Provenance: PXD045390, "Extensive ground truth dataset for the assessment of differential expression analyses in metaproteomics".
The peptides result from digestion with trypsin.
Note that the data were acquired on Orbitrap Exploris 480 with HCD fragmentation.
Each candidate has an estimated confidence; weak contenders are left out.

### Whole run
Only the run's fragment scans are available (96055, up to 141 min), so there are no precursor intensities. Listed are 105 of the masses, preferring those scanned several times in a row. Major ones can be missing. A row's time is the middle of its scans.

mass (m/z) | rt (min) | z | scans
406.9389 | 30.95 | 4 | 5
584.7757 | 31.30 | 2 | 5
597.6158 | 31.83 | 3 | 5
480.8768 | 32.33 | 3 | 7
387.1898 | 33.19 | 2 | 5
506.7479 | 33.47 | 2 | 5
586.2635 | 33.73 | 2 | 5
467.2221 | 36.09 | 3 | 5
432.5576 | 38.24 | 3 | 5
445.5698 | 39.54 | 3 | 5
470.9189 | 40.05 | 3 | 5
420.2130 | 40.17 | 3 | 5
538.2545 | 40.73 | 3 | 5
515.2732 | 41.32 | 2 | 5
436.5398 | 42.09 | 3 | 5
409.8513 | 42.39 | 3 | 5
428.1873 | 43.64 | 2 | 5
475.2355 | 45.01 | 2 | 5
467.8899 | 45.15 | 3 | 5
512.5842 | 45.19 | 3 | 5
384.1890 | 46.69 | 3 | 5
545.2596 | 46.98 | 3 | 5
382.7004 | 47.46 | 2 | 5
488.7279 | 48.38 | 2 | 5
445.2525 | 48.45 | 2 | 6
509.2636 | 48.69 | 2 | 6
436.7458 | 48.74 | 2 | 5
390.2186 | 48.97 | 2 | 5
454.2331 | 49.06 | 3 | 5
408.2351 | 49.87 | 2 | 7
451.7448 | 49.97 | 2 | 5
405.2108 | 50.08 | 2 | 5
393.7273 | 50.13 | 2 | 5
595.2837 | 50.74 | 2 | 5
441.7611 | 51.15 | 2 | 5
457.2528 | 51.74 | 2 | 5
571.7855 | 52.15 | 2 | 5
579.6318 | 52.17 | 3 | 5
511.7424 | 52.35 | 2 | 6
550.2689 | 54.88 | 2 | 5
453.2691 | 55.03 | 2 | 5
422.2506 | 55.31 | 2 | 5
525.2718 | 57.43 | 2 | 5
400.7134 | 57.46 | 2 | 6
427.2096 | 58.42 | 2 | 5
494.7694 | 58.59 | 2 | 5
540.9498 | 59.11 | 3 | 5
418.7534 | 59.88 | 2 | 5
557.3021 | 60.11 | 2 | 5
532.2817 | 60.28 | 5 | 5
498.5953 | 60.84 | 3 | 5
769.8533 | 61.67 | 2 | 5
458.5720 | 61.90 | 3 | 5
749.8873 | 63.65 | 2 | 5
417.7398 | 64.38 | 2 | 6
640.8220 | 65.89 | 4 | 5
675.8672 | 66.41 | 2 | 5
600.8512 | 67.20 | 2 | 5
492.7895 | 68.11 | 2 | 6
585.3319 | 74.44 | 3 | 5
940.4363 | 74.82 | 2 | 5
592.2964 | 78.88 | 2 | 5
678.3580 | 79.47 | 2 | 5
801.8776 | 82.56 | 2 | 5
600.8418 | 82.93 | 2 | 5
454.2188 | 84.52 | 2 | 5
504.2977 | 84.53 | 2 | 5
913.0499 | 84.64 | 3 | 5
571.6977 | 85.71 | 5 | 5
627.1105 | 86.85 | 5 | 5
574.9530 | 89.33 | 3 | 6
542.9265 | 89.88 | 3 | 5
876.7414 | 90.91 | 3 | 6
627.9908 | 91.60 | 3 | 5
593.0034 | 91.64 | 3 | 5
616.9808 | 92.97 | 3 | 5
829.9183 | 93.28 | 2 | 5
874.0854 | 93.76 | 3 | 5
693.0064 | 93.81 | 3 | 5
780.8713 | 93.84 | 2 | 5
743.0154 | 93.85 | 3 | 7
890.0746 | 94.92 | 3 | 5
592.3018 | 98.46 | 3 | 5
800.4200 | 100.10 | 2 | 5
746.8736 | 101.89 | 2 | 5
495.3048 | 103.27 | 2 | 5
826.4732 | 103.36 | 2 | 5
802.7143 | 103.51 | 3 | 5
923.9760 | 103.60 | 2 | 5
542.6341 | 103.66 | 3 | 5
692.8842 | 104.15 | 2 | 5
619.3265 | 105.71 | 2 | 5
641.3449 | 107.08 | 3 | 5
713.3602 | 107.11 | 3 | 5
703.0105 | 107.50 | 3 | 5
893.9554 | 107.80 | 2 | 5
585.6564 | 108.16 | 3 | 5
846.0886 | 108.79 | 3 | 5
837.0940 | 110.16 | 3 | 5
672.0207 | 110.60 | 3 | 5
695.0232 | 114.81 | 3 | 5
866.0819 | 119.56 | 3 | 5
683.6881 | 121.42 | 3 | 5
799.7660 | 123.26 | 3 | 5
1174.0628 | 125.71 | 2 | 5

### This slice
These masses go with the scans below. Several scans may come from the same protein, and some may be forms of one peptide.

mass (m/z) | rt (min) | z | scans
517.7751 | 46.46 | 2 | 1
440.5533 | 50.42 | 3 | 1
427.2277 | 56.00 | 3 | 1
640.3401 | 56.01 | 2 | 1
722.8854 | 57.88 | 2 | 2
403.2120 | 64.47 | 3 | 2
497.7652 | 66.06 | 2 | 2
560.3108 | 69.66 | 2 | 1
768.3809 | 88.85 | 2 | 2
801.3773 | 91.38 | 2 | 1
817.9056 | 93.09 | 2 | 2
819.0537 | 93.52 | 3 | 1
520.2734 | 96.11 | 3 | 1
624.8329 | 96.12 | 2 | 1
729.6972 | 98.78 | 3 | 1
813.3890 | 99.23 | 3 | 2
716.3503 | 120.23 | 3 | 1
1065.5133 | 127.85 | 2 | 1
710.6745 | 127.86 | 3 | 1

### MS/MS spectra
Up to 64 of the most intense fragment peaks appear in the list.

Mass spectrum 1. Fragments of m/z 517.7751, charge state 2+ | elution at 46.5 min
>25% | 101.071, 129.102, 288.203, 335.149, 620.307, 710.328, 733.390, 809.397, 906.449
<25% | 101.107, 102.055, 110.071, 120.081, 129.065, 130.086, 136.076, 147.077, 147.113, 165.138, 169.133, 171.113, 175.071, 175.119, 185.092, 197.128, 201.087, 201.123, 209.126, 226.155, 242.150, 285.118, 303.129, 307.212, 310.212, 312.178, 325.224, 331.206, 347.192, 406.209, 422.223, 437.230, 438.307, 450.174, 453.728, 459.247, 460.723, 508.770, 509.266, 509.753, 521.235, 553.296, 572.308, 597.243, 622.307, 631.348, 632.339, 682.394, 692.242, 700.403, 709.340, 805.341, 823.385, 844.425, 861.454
Proposed peptides:
1) KPVIFDC[+57.0215]R (confidence 0.90)
2) KPVLFDC[+57.0215]R (confidence 0.10)
Leucine and isoleucine cannot be told apart here.
Protein: Acetolactate synthase (ilvI, Q1ME94, Rhizobium johnstonii)
Ion assignments (first sequence):
906.449: y7
335.149: y2
710.328: y5
809.397: y6
597.243: y4
197.128: int PV
169.133: int PV-CO
175.119: y1
453.728: y7^2+
700.403: b6
509.266: precursor-NH3^2+
508.770: precursor-H2O^2+
307.212: b3-H2O
101.107: a1
226.155: b2
325.224: b3
120.081: F immonium
450.174: y3
438.307: b4
572.308: int PVIFD
310.212: int PVI
682.394: b6-H2O
209.126: b2-NH3
Likely interfering peptide: SSQIVDC[+57.0215]VK [z=2] - y1 147.113, b2 175.071, b3 303.129, y3 406.209, y4 521.235, y5 620.307, y6 733.390, y7 861.454

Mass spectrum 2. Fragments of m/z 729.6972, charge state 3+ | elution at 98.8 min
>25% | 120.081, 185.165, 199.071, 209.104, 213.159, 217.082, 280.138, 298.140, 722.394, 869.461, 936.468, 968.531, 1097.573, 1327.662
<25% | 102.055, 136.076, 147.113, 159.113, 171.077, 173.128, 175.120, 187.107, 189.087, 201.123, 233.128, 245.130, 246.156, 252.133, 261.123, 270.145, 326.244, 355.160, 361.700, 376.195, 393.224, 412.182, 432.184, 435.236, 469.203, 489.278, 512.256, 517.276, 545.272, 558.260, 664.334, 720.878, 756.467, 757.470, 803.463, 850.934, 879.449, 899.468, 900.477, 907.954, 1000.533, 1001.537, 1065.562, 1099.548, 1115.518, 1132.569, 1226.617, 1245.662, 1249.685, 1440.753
Proposed peptides:
1) ESVGGGPYLTEEVFPLHEAR (confidence 0.99)
Protein: RNA 2',3'-cyclic phosphodiesterase (RL4528, Q1MAM6, Rhizobium johnstonii)
Ion assignments:
722.394: y6
869.461: y7
1327.662: y11
199.071: b2-H2O
936.468: y17^2+
298.140: b3-H2O
120.081: F immonium
217.082: b2
968.531: y8
1097.573: y9
1226.617: y10
102.055: a1
850.934: y14^2+
512.256: y4
189.087: a2
879.449: y15^2+
355.160: b4-H2O
664.334: y11^2+
361.700: y6^2+
159.113: int SV-CO
720.878: y12^2+
246.156: y2
907.954: y16^2+
435.236: y7^2+
175.120: y1
1440.753: y12
261.123: int PY
136.076: Y immonium
245.130: int FP
412.182: b5-H2O
233.128: int PY-CO
187.107: int SV
469.203: b6-H2O

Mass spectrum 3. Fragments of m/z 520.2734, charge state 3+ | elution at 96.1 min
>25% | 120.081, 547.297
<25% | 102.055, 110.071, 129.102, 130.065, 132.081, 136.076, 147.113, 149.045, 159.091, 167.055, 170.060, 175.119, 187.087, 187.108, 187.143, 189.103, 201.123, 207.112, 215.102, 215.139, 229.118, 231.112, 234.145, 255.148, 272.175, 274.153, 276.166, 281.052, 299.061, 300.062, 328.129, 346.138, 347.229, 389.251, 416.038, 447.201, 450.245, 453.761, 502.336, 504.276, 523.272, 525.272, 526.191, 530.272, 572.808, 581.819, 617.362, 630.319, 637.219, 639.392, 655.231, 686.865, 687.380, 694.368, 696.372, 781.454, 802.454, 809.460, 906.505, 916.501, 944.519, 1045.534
Proposed peptides:
1) WIDVENYHITLR (confidence 0.99)
Protein: RNA 2',3'-cyclic phosphodiesterase (RL4528, Q1MAM6, Rhizobium johnstonii)
Ion assignments:
272.175: a2
159.091: W immonium
639.392: y5
136.076: Y immonium
630.319: y10^2+
110.071: H immonium
916.501: y7
1045.534: y8
389.251: y3
102.055: E immonium
502.336: y4
175.119: y1
802.454: y6
450.245: y7-NH3^2+
686.865: y11^2+
572.808: y9^2+
523.272: y8^2+
Likely interfering peptide: HADDSEPLSMLAFK [z=3] - y1 147.113, b5 526.191, b6 655.231, y6 696.372, y7 809.460, y8 906.505

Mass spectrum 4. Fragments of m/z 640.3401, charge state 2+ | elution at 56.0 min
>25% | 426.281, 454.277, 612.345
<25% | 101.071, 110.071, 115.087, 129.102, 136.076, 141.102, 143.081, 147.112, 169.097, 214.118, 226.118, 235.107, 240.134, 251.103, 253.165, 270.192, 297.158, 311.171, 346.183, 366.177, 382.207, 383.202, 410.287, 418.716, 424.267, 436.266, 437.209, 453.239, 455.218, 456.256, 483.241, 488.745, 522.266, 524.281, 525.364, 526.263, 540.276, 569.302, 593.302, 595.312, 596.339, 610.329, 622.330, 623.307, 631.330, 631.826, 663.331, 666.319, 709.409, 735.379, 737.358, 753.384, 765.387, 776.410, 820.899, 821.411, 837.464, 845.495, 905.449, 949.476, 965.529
Proposed peptides:
1) QWQQLLHGNR (confidence 0.90)
Protein: Acetolactate synthase (ilvI, Q1ME94, Rhizobium johnstonii)
Ion assignments:
631.826: precursor-NH3^2+
631.330: precursor-H2O^2+
483.241: y4
837.464: y7
346.183: y3
965.529: y8
110.071: H immonium
101.071: a1
709.409: y6

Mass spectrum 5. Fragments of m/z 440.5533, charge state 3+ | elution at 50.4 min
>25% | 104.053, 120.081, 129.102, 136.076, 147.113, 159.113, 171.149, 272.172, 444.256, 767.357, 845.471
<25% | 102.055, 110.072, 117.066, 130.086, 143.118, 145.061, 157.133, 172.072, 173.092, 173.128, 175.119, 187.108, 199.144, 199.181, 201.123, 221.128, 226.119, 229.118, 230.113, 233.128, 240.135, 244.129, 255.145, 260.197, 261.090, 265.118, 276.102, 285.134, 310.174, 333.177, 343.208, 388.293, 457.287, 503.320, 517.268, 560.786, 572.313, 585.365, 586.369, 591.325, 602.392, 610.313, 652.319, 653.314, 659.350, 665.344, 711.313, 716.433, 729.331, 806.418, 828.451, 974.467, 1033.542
Proposed peptides:
1) GNFHTATFTAPR (confidence 0.99)
Protein: RNA 2',3'-cyclic phosphodiesterase (RL4528, Q1MAM6, Rhizobium johnstonii)
Ion assignments:
120.081: F immonium
444.256: y4
272.172: y2
343.208: y3
175.119: y1
591.325: y5
110.072: H immonium
729.331: b7
172.072: b2
255.145: y2-NH3
Likely interfering peptide: VVSGMENVDKIK [z=3] - y1 147.113, b2 199.144, y2 260.197, y3 388.293, y4 503.320, y6 716.433, y7 845.471

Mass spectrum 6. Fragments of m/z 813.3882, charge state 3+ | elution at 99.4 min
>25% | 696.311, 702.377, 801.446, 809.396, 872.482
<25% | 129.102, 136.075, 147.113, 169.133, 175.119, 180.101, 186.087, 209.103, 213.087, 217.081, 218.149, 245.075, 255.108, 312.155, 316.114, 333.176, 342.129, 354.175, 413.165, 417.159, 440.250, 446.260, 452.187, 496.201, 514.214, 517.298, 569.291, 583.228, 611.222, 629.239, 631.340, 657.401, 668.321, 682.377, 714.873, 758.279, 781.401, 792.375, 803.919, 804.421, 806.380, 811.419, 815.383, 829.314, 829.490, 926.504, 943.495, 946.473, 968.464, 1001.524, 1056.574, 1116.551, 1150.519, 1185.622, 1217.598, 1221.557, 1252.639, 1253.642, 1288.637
Proposed peptides:
1) AHNEMLLPDEATDEAVANAIDAK (confidence 0.99)
Protein: Acetolactate synthase (ilvI, Q1ME94, Rhizobium johnstonii)
Ion assignments:
809.396: b7
702.377: y7
696.311: b6
801.446: y8
872.482: y9
342.129: int PDE
1116.551: y11
631.340: y6
333.176: y3
1217.598: y12
629.239: int PDEATD
1001.524: y10
413.165: int PDEA
583.228: b5
218.149: y2
213.087: int PD
781.401: a7
815.383: y16^2+
446.260: y4
209.103: b2
186.087: int AN
1221.557: b11
147.113: y1
1288.637: y13
517.298: y5
1150.519: b10
129.102: y1-H2O
806.380: y16-H2O^2+
514.214: int PDEAT
792.375: b7-NH3
245.075: int DE
316.114: int DEA
452.187: b4
417.159: int DEAT
668.321: a6
217.081: int TD

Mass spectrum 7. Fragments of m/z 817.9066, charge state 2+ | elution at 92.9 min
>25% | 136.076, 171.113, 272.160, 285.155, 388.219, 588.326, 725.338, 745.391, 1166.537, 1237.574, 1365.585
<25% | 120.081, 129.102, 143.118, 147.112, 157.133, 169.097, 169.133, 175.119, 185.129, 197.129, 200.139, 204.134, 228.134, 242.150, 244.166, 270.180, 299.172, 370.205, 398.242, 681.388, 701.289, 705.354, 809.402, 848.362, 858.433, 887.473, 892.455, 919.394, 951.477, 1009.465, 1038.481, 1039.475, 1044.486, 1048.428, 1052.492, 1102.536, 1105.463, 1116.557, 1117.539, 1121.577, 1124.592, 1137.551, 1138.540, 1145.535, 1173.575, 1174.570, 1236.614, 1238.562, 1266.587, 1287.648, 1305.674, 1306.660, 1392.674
Proposed peptides:
1) VANLANC[+57.0215]FPM[+15.9949]IPSGK (confidence 0.99)
Protein: Acetolactate synthase (ilvI, Q1ME94, Rhizobium johnstonii)
Ion assignments:
388.219: y4
745.391: y7
285.155: b3
1166.537: y10
1237.574: y11
725.338: b7-H2O
171.113: b2
892.455: y8
1052.492: y9
1174.570: y11-CH4SO M+1
398.242: b4
1102.536: y10-CH4SO
147.112: y1
1173.575: y11-CH4SO
129.102: y1-H2O
120.081: F immonium
809.402: precursor-NH3^2+
143.118: a2
370.205: y4-H2O
299.172: int ANL
204.134: y2
Likely interfering peptide: GYHDEVFAEGPYPVG [z=2] - y3 272.160, b6 701.289, b7 848.362, b8 919.394, b10 1105.463

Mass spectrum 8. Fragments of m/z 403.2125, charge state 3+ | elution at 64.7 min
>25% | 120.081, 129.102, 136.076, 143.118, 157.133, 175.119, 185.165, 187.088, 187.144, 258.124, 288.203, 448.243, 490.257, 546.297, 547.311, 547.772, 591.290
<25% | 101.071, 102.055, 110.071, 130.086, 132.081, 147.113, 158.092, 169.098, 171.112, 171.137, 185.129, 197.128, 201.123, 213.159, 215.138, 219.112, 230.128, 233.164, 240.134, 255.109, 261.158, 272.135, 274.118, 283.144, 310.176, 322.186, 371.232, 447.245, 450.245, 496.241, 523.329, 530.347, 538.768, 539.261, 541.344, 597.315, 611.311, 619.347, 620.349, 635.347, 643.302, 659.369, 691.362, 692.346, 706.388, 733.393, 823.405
Proposed peptides:
1) IDRPEFQFR (confidence 0.99)
Protein: RNA 2',3'-cyclic phosphodiesterase (RL4528, Q1MAM6, Rhizobium johnstonii)
Ion assignments:
120.081: F immonium
547.772: y8^2+
175.119: y1
490.257: y7^2+
201.123: a2
611.311: b5
823.405: y6
322.186: y2
450.245: y3
597.315: y4
539.261: y8-NH3^2+
102.055: E immonium
158.092: y1-NH3
101.071: Q immonium
538.768: y8-H2O^2+

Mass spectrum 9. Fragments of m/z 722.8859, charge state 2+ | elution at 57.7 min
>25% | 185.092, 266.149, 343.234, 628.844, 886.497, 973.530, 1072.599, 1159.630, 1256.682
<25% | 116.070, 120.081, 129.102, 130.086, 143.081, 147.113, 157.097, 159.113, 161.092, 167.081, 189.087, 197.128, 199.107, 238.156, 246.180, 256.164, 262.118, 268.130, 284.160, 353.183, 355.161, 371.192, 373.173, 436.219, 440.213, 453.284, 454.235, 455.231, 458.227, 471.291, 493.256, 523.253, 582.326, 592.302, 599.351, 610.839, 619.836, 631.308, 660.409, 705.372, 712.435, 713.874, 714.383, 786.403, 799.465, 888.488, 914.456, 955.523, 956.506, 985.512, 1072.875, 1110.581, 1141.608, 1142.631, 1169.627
Proposed peptides:
1) STPSVSSSLQQPVK (confidence 0.99)
Protein: RNA 2',3'-cyclic phosphodiesterase (RL4528, Q1MAM6, Rhizobium johnstonii)
Ion assignments:
973.530: y9
628.844: y12^2+
185.092: int PS
886.497: y8
266.149: int PSV-H2O
1072.599: y10
343.234: y3
1159.630: y11
1256.682: y12
799.465: y7
284.160: int PSV
161.092: a2
167.081: int PS-H2O
189.087: b2
147.113: y1
157.097: int PS-CO
371.192: int PSVS
712.435: y6
471.291: y4
355.161: b4-H2O
599.351: y5
129.102: y1-H2O
619.836: y12-H2O^2+
713.874: precursor-H2O^2+
268.130: b3-H2O
130.086: y1-NH3
373.173: b4
956.506: y9-NH3
582.326: y5-NH3
458.227: int PSVSS
199.107: int TP
197.128: int PV
955.523: y9-H2O
453.284: y4-H2O
246.180: y2

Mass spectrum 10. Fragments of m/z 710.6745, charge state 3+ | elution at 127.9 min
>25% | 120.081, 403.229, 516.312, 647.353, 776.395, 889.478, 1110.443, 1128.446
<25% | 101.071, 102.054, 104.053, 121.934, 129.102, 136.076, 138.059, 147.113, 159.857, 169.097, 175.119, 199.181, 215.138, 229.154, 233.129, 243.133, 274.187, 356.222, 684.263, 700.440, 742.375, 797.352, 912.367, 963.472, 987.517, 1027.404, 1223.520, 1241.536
Proposed peptides:
1) C[+39.9949]EKPDALDDTILEMIEVR (confidence 0.70)
Protein: Acetolactate synthase (ilvI, Q1ME94, Rhizobium johnstonii), if the peptide is right
Ion assignments:
776.395: y6
889.478: y7
647.353: y5
1128.446: b10
1110.443: b10-H2O
516.312: y4
403.229: y3
1241.536: b11
274.187: y2
243.133: int LE
175.119: y1
1027.404: b9
215.138: int TI
104.053: M immonium
797.352: b7
684.263: b6
102.054: E immonium
912.367: b8
1223.520: b11-H2O

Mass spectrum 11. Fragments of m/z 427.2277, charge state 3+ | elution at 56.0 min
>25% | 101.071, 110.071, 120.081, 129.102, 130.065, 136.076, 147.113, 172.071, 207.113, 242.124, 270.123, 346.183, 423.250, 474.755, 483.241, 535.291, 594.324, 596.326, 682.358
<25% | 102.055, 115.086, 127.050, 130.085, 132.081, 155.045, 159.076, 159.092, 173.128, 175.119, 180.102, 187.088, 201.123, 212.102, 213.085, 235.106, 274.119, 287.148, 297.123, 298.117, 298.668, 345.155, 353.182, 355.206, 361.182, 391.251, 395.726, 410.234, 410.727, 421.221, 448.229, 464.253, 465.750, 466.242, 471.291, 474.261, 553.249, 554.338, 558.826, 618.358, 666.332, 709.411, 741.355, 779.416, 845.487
The same neutral mass as scan 4, in a different charge state and at about the same time. Recurring here: that scan's y3, y4 and y6.
Proposed peptides:
1) QWQQLLHGNR (confidence 0.99)
Protein: Acetolactate synthase (ilvI, Q1ME94, Rhizobium johnstonii)
Ion assignments:
483.241: y4
346.183: y3
474.755: y8-NH3^2+
110.071: H immonium
101.071: a1
242.124: y4^2+
596.326: y5
410.727: y7-NH3^2+
175.119: y1
553.249: b4-H2O
298.117: b2-NH3
666.332: b5-H2O
159.092: W immonium
709.411: y6
298.668: y5^2+
421.221: precursor-H2O^3+
779.416: b6-H2O
355.206: y6^2+
287.148: a2

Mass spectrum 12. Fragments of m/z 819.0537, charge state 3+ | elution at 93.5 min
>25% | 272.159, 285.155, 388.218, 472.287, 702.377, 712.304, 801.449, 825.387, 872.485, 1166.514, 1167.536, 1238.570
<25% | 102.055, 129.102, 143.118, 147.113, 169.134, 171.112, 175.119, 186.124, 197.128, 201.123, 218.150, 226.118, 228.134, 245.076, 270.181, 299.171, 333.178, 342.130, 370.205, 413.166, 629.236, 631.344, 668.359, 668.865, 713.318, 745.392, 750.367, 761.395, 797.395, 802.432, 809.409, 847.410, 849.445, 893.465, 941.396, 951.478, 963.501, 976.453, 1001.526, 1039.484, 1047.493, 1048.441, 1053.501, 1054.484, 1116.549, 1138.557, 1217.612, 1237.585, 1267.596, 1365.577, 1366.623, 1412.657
Proposed peptides:
1) AHNEM[+15.9949]LLPDEATDEAVANAIDAK picked at isotope +1 (confidence 0.99)
Protein: Acetolactate synthase (ilvI, Q1ME94, Rhizobium johnstonii)
Ion assignments:
825.387: b7
702.377: y7
801.449: y8
712.304: b6
872.485: y9
285.155: int VAN
1166.514: b10
1116.549: y11
342.130: int PDE
631.344: y6
333.178: y3
147.113: y1
129.102: y1-H2O
299.171: int NAI
629.236: int PDEATD
1217.612: y12
1001.526: y10
413.166: int PDEA
201.123: y2-NH3
761.395: b7-CH4SO
218.150: y2
797.395: a7
102.055: E immonium

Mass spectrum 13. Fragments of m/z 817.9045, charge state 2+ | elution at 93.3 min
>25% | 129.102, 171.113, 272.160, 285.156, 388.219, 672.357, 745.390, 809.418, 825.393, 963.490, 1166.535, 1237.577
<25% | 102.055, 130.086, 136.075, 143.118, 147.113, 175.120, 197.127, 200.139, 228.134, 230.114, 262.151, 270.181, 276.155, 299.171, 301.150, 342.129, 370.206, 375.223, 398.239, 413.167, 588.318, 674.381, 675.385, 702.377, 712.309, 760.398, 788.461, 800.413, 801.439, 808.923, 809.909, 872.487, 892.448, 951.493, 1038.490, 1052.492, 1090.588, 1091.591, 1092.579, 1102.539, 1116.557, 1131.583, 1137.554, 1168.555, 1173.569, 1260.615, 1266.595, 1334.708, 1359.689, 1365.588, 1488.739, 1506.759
The same precursor as scan 7 and at about the same time. The peaks in common include that scan's b3, b4, y1, y4, y7, y9, y10 and y11.
Proposed peptides:
1) VANLANC[+57.0215]FPM[+15.9949]IPSGK (confidence 0.99)
Protein: Acetolactate synthase (ilvI, Q1ME94, Rhizobium johnstonii)
Ion assignments:
388.219: y4
285.156: b3
745.390: y7
1237.577: y11
129.102: y1-H2O
1166.535: y10
171.113: b2
147.113: y1
299.171: int ANL
1052.492: y9
143.118: a2
398.239: b4
370.206: y4-H2O
1102.539: y10-CH4SO
1173.569: y11-CH4SO
130.086: y1-NH3

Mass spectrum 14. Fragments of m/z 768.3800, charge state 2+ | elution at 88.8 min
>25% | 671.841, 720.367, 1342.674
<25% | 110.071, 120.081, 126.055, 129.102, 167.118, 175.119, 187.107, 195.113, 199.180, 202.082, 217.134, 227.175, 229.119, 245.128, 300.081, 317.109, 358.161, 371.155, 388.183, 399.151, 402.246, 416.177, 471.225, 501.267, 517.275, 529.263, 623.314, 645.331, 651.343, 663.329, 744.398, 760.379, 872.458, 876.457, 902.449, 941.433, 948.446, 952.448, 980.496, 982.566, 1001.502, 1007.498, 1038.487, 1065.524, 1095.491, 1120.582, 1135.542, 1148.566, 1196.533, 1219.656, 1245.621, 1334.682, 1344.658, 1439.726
Proposed peptides:
1) NSDVIMPQYALER (confidence 0.85)
2) SNDVIMPQYALER (confidence 0.05)
The fragments do not clearly separate these candidates.
Ion assignments (first sequence):
876.457: y7
317.109: b3
1007.498: y8
1120.582: y9
416.177: b4
175.119: y1
388.183: a4
202.082: b2
529.263: b5
1219.656: y10
300.081: b3-NH3
1334.682: y11
399.151: b4-NH3
651.343: y5
501.267: a5

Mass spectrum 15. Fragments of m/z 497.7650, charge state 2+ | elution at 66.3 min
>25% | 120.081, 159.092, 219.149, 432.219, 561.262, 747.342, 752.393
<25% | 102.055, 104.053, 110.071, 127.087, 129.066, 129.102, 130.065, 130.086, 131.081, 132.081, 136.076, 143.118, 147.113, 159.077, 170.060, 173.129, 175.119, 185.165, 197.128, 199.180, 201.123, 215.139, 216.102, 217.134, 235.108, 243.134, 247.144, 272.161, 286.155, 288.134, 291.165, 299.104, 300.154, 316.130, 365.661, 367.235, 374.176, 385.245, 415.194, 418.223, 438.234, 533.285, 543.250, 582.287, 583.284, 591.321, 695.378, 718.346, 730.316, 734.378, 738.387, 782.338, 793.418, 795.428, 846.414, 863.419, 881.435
Proposed peptides:
1) LEGIGSFGSK (confidence 0.99)
Protein: RNA 2',3'-cyclic phosphodiesterase (RL4528, Q1MAM6, Rhizobium johnstonii)
Ion assignments:
120.081: F immonium
432.219: y9-H2O^2+
752.393: y8
215.139: a2
582.287: y6
243.134: b2
881.435: y9
129.102: y1-H2O
102.055: E immonium
272.161: a3
300.154: b3
147.113: y1
863.419: y9-H2O
130.086: y1-NH3
734.378: y8-H2O
695.378: y7
438.234: y4
291.165: y3

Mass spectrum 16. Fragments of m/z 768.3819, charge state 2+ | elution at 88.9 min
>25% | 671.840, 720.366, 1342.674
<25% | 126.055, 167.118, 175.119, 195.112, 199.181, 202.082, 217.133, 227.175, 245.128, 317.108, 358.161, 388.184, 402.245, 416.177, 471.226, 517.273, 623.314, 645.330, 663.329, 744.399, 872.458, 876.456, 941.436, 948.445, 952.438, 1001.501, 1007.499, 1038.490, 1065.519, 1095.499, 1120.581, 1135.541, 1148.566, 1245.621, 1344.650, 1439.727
Same precursor as scan 14 and at about the same time. Shared peaks include scan 14's b2, b3, b4, y1, y7, y8 and y9.
Proposed peptides:
1) NSDVIMPQYALER (confidence 0.75)
2) SNDVIMPQYALER (confidence 0.05)
The fragments do not clearly separate these candidates.
Ion assignments (first sequence):
876.456: y7
1007.499: y8
317.108: b3
175.119: y1
1120.581: y9
416.177: b4
202.082: b2
388.184: a4

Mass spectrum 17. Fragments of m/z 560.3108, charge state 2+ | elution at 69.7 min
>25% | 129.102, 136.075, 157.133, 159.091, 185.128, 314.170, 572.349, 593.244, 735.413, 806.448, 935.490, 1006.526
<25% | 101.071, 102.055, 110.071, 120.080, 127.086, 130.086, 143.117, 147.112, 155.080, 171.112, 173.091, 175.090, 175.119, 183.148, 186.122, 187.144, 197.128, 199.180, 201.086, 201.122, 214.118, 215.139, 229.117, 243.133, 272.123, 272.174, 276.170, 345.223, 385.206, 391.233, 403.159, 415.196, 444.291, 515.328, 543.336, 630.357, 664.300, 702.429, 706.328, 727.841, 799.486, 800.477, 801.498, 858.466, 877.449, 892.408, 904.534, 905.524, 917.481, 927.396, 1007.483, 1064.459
Proposed peptides:
1) LAEAYGAVGLR (confidence 0.99)
Protein: Acetolactate synthase (ilvI, Q1ME94, Rhizobium johnstonii)
Ion assignments:
735.413: y7
572.349: y6
185.128: b2
806.448: y8
935.490: y9
157.133: a2
1006.526: y10
136.075: Y immonium
314.170: b3
201.086: int AE
175.119: y1
345.223: y3
444.291: y4
143.117: int AV-CO
102.055: E immonium
515.328: y5
385.206: b4
272.123: int AEA
173.091: int AE-CO
917.481: y9-H2O
171.112: int AV
Likely interfering peptide: IDWIGNSC[+57.0215]R [z=2] - b2 229.117, b3 415.196, y5 593.244, y6 706.328, y7 892.408

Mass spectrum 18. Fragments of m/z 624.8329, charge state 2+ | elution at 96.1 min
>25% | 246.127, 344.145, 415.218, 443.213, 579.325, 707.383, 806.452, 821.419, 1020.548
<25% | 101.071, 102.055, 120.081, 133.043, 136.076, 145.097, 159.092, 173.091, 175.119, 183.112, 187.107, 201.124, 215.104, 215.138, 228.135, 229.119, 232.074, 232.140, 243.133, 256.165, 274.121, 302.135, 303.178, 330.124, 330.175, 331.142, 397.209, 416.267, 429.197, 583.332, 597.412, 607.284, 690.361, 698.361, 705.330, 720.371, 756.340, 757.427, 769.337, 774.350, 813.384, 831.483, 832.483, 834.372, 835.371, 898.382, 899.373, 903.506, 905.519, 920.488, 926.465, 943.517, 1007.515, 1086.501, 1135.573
Proposed peptides:
1) LDDVVQYLAGR (confidence 0.99)
Protein: RNA 2',3'-cyclic phosphodiesterase (RL4528, Q1MAM6, Rhizobium johnstonii)
Ion assignments:
806.452: y7
707.383: y6
344.145: b3
579.325: y5
1020.548: y9
415.218: a4
443.213: b4
229.119: b2
1135.573: y10
201.124: a2
303.178: y3
175.119: y1
187.107: int DV-CO
905.519: y8
232.140: y2
690.361: y6-NH3
429.197: int DDVV
136.076: Y immonium
228.135: int VQ
215.104: int DV
101.071: Q immonium
Likely interfering peptide: LESVTLDM[+15.9949]LGR [z=2] - b2 243.133, y5 607.284, y6 720.371, y7 821.419, y8 920.488, y9 1007.515

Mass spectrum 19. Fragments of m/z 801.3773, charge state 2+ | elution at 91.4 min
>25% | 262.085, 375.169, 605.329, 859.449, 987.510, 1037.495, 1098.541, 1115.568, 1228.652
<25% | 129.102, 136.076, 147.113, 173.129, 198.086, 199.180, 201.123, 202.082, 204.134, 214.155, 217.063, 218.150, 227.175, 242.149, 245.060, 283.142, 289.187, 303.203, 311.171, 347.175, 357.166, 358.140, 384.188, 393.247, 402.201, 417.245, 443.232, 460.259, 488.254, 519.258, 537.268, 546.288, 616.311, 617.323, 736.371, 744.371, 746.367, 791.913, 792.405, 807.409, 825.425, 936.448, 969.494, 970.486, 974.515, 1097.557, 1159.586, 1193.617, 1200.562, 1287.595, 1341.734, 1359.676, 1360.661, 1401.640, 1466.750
Proposed peptides:
1) LSNSYTEAMPDFVK (confidence 0.99)
Protein: Acetolactate synthase (ilvI, Q1ME94, Rhizobium johnstonii)
Ion assignments:
1037.495: y9
605.329: y5
936.448: y8
807.409: y7
1200.562: y10
736.371: y6
1287.595: y11
147.113: y1
136.076: Y immonium
201.123: b2
402.201: b4
173.129: a2
384.188: b4-H2O
129.102: y1-H2O
393.247: y3
1401.640: y12
519.258: y9^2+
Likely interfering peptide: M[+15.9949]NIIQQLEAEQAAK [z=2] - y2 218.150, b2 262.085, y3 289.187, b3 375.169, y4 417.245, b4 488.254, y5 546.288, b5 616.311, y6 617.323, b6 744.371, y7 746.367, y8 859.449, y9 987.510, y10 1115.568, y11 1228.652, y12 1341.734

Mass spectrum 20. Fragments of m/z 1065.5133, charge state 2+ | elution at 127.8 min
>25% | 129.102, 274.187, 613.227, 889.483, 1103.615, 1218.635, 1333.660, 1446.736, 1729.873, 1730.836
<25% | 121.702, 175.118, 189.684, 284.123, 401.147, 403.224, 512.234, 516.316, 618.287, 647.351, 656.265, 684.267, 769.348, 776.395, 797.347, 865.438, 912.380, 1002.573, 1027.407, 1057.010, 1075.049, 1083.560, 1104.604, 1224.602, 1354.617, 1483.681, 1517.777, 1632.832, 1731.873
Proposed peptides:
1) C[+39.9949]EKPDALDDTILEMIEVR (confidence 0.70)
Protein: Acetolactate synthase (ilvI, Q1ME94, Rhizobium johnstonii), if the peptide is right
Ion assignments:
1729.873: y15
1333.660: y11
1446.736: y12
889.483: y7
274.187: y2
1103.615: y9
613.227: b5
1218.635: y10
647.351: y5
912.380: b8
776.395: y6
684.267: b6
1517.777: y13
797.347: b7
1027.407: b9
175.118: y1
865.438: y15^2+
401.147: b3
403.224: y3
512.234: int PDALD
1002.573: y8
516.316: y4
1354.617: b12
1632.832: y14
1057.010: precursor-NH3^2+
1483.681: b13
284.123: int PDA

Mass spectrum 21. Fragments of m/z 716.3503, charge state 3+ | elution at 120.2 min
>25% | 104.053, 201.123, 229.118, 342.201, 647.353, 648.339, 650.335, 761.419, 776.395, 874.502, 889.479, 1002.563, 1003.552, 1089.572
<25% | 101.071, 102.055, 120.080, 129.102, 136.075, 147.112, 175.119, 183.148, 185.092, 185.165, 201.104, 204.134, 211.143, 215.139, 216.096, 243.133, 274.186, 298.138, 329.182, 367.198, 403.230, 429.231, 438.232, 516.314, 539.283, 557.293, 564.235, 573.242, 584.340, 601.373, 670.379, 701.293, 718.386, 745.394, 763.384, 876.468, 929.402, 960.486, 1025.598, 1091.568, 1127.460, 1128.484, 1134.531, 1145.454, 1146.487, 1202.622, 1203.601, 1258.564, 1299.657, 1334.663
Proposed peptides:
1) C[+57.0215]EKPDALDDTILEMIEVR (confidence 0.99)
Protein: Acetolactate synthase (ilvI, Q1ME94, Rhizobium johnstonii)
Ion assignments:
889.479: y7
776.395: y6
647.353: y5
1002.563: y8
104.053: M immonium
564.235: b10-H2O^2+
573.242: b10^2+
175.119: y1
1127.460: b10-H2O
516.314: y4
274.186: y2
929.402: b8
403.230: y3
1258.564: b11
701.293: b6
102.055: E immonium
Likely interfering peptide: DLLSQILPM[+15.9949]SVAK [z=2] - y1 147.112, b2 229.118, b3 342.201, b4 429.231, b5 557.293, y6 648.339, b6 670.379, y7 761.419, y8 874.502

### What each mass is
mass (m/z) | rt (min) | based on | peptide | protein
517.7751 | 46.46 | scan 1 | KPVIFDC[+57.0215]R | ilvI
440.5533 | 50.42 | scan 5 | GNFHTATFTAPR | RNA 2',3'-cyclic phosphodiesterase (Q1MAM6)
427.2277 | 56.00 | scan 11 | QWQQLLHGNR | ilvI
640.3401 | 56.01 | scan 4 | QWQQLLHGNR | ilvI
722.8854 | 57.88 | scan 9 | STPSVSSSLQQPVK | RNA 2',3'-cyclic phosphodiesterase (Q1MAM6)
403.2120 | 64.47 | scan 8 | IDRPEFQFR | RNA 2',3'-cyclic phosphodiesterase (Q1MAM6)
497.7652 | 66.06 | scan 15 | LEGIGSFGSK | RNA 2',3'-cyclic phosphodiesterase (Q1MAM6)
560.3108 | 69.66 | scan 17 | LAEAYGAVGLR | ilvI
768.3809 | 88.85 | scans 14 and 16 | NSDVIMPQYALER | -
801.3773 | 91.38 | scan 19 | LSNSYTEAMPDFVK | ilvI
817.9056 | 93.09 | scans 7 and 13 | VANLANC[+57.0215]FPM[+15.9949]IPSGK | ilvI
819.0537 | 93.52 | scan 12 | AHNEM[+15.9949]LLPDEATDEAVANAIDAK picked at isotope +1 | ilvI
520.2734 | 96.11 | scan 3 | WIDVENYHITLR | RNA 2',3'-cyclic phosphodiesterase (Q1MAM6)
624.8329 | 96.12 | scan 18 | LDDVVQYLAGR | RNA 2',3'-cyclic phosphodiesterase (Q1MAM6)
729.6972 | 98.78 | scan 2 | ESVGGGPYLTEEVFPLHEAR | RNA 2',3'-cyclic phosphodiesterase (Q1MAM6)
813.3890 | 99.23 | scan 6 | AHNEMLLPDEATDEAVANAIDAK | ilvI
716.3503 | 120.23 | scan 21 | C[+57.0215]EKPDALDDTILEMIEVR | ilvI
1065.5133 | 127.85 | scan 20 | C[+39.9949]EKPDALDDTILEMIEVR (uncertain) | ilvI, if the peptide is right
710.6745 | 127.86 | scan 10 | C[+39.9949]EKPDALDDTILEMIEVR (uncertain) | ilvI, if the peptide is right

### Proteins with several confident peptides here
- Scans 1, 4, 6, 7, 11, 12, 13, 17, 19 and 21: 7 peptides of Acetolactate synthase (ilvI, Q1ME94, Rhizobium johnstonii). These scans cover residues 493-591 of its 596 residues. Scans 10 and 20 may belong here too.
- Scans 2, 3, 5, 8, 9, 15 and 18: 7 peptides of RNA 2',3'-cyclic phosphodiesterase (RL4528, Q1MAM6, Rhizobium johnstonii). These scans cover residues 31-42, 62-80, 132-154 and 162-195 of its 198 residues.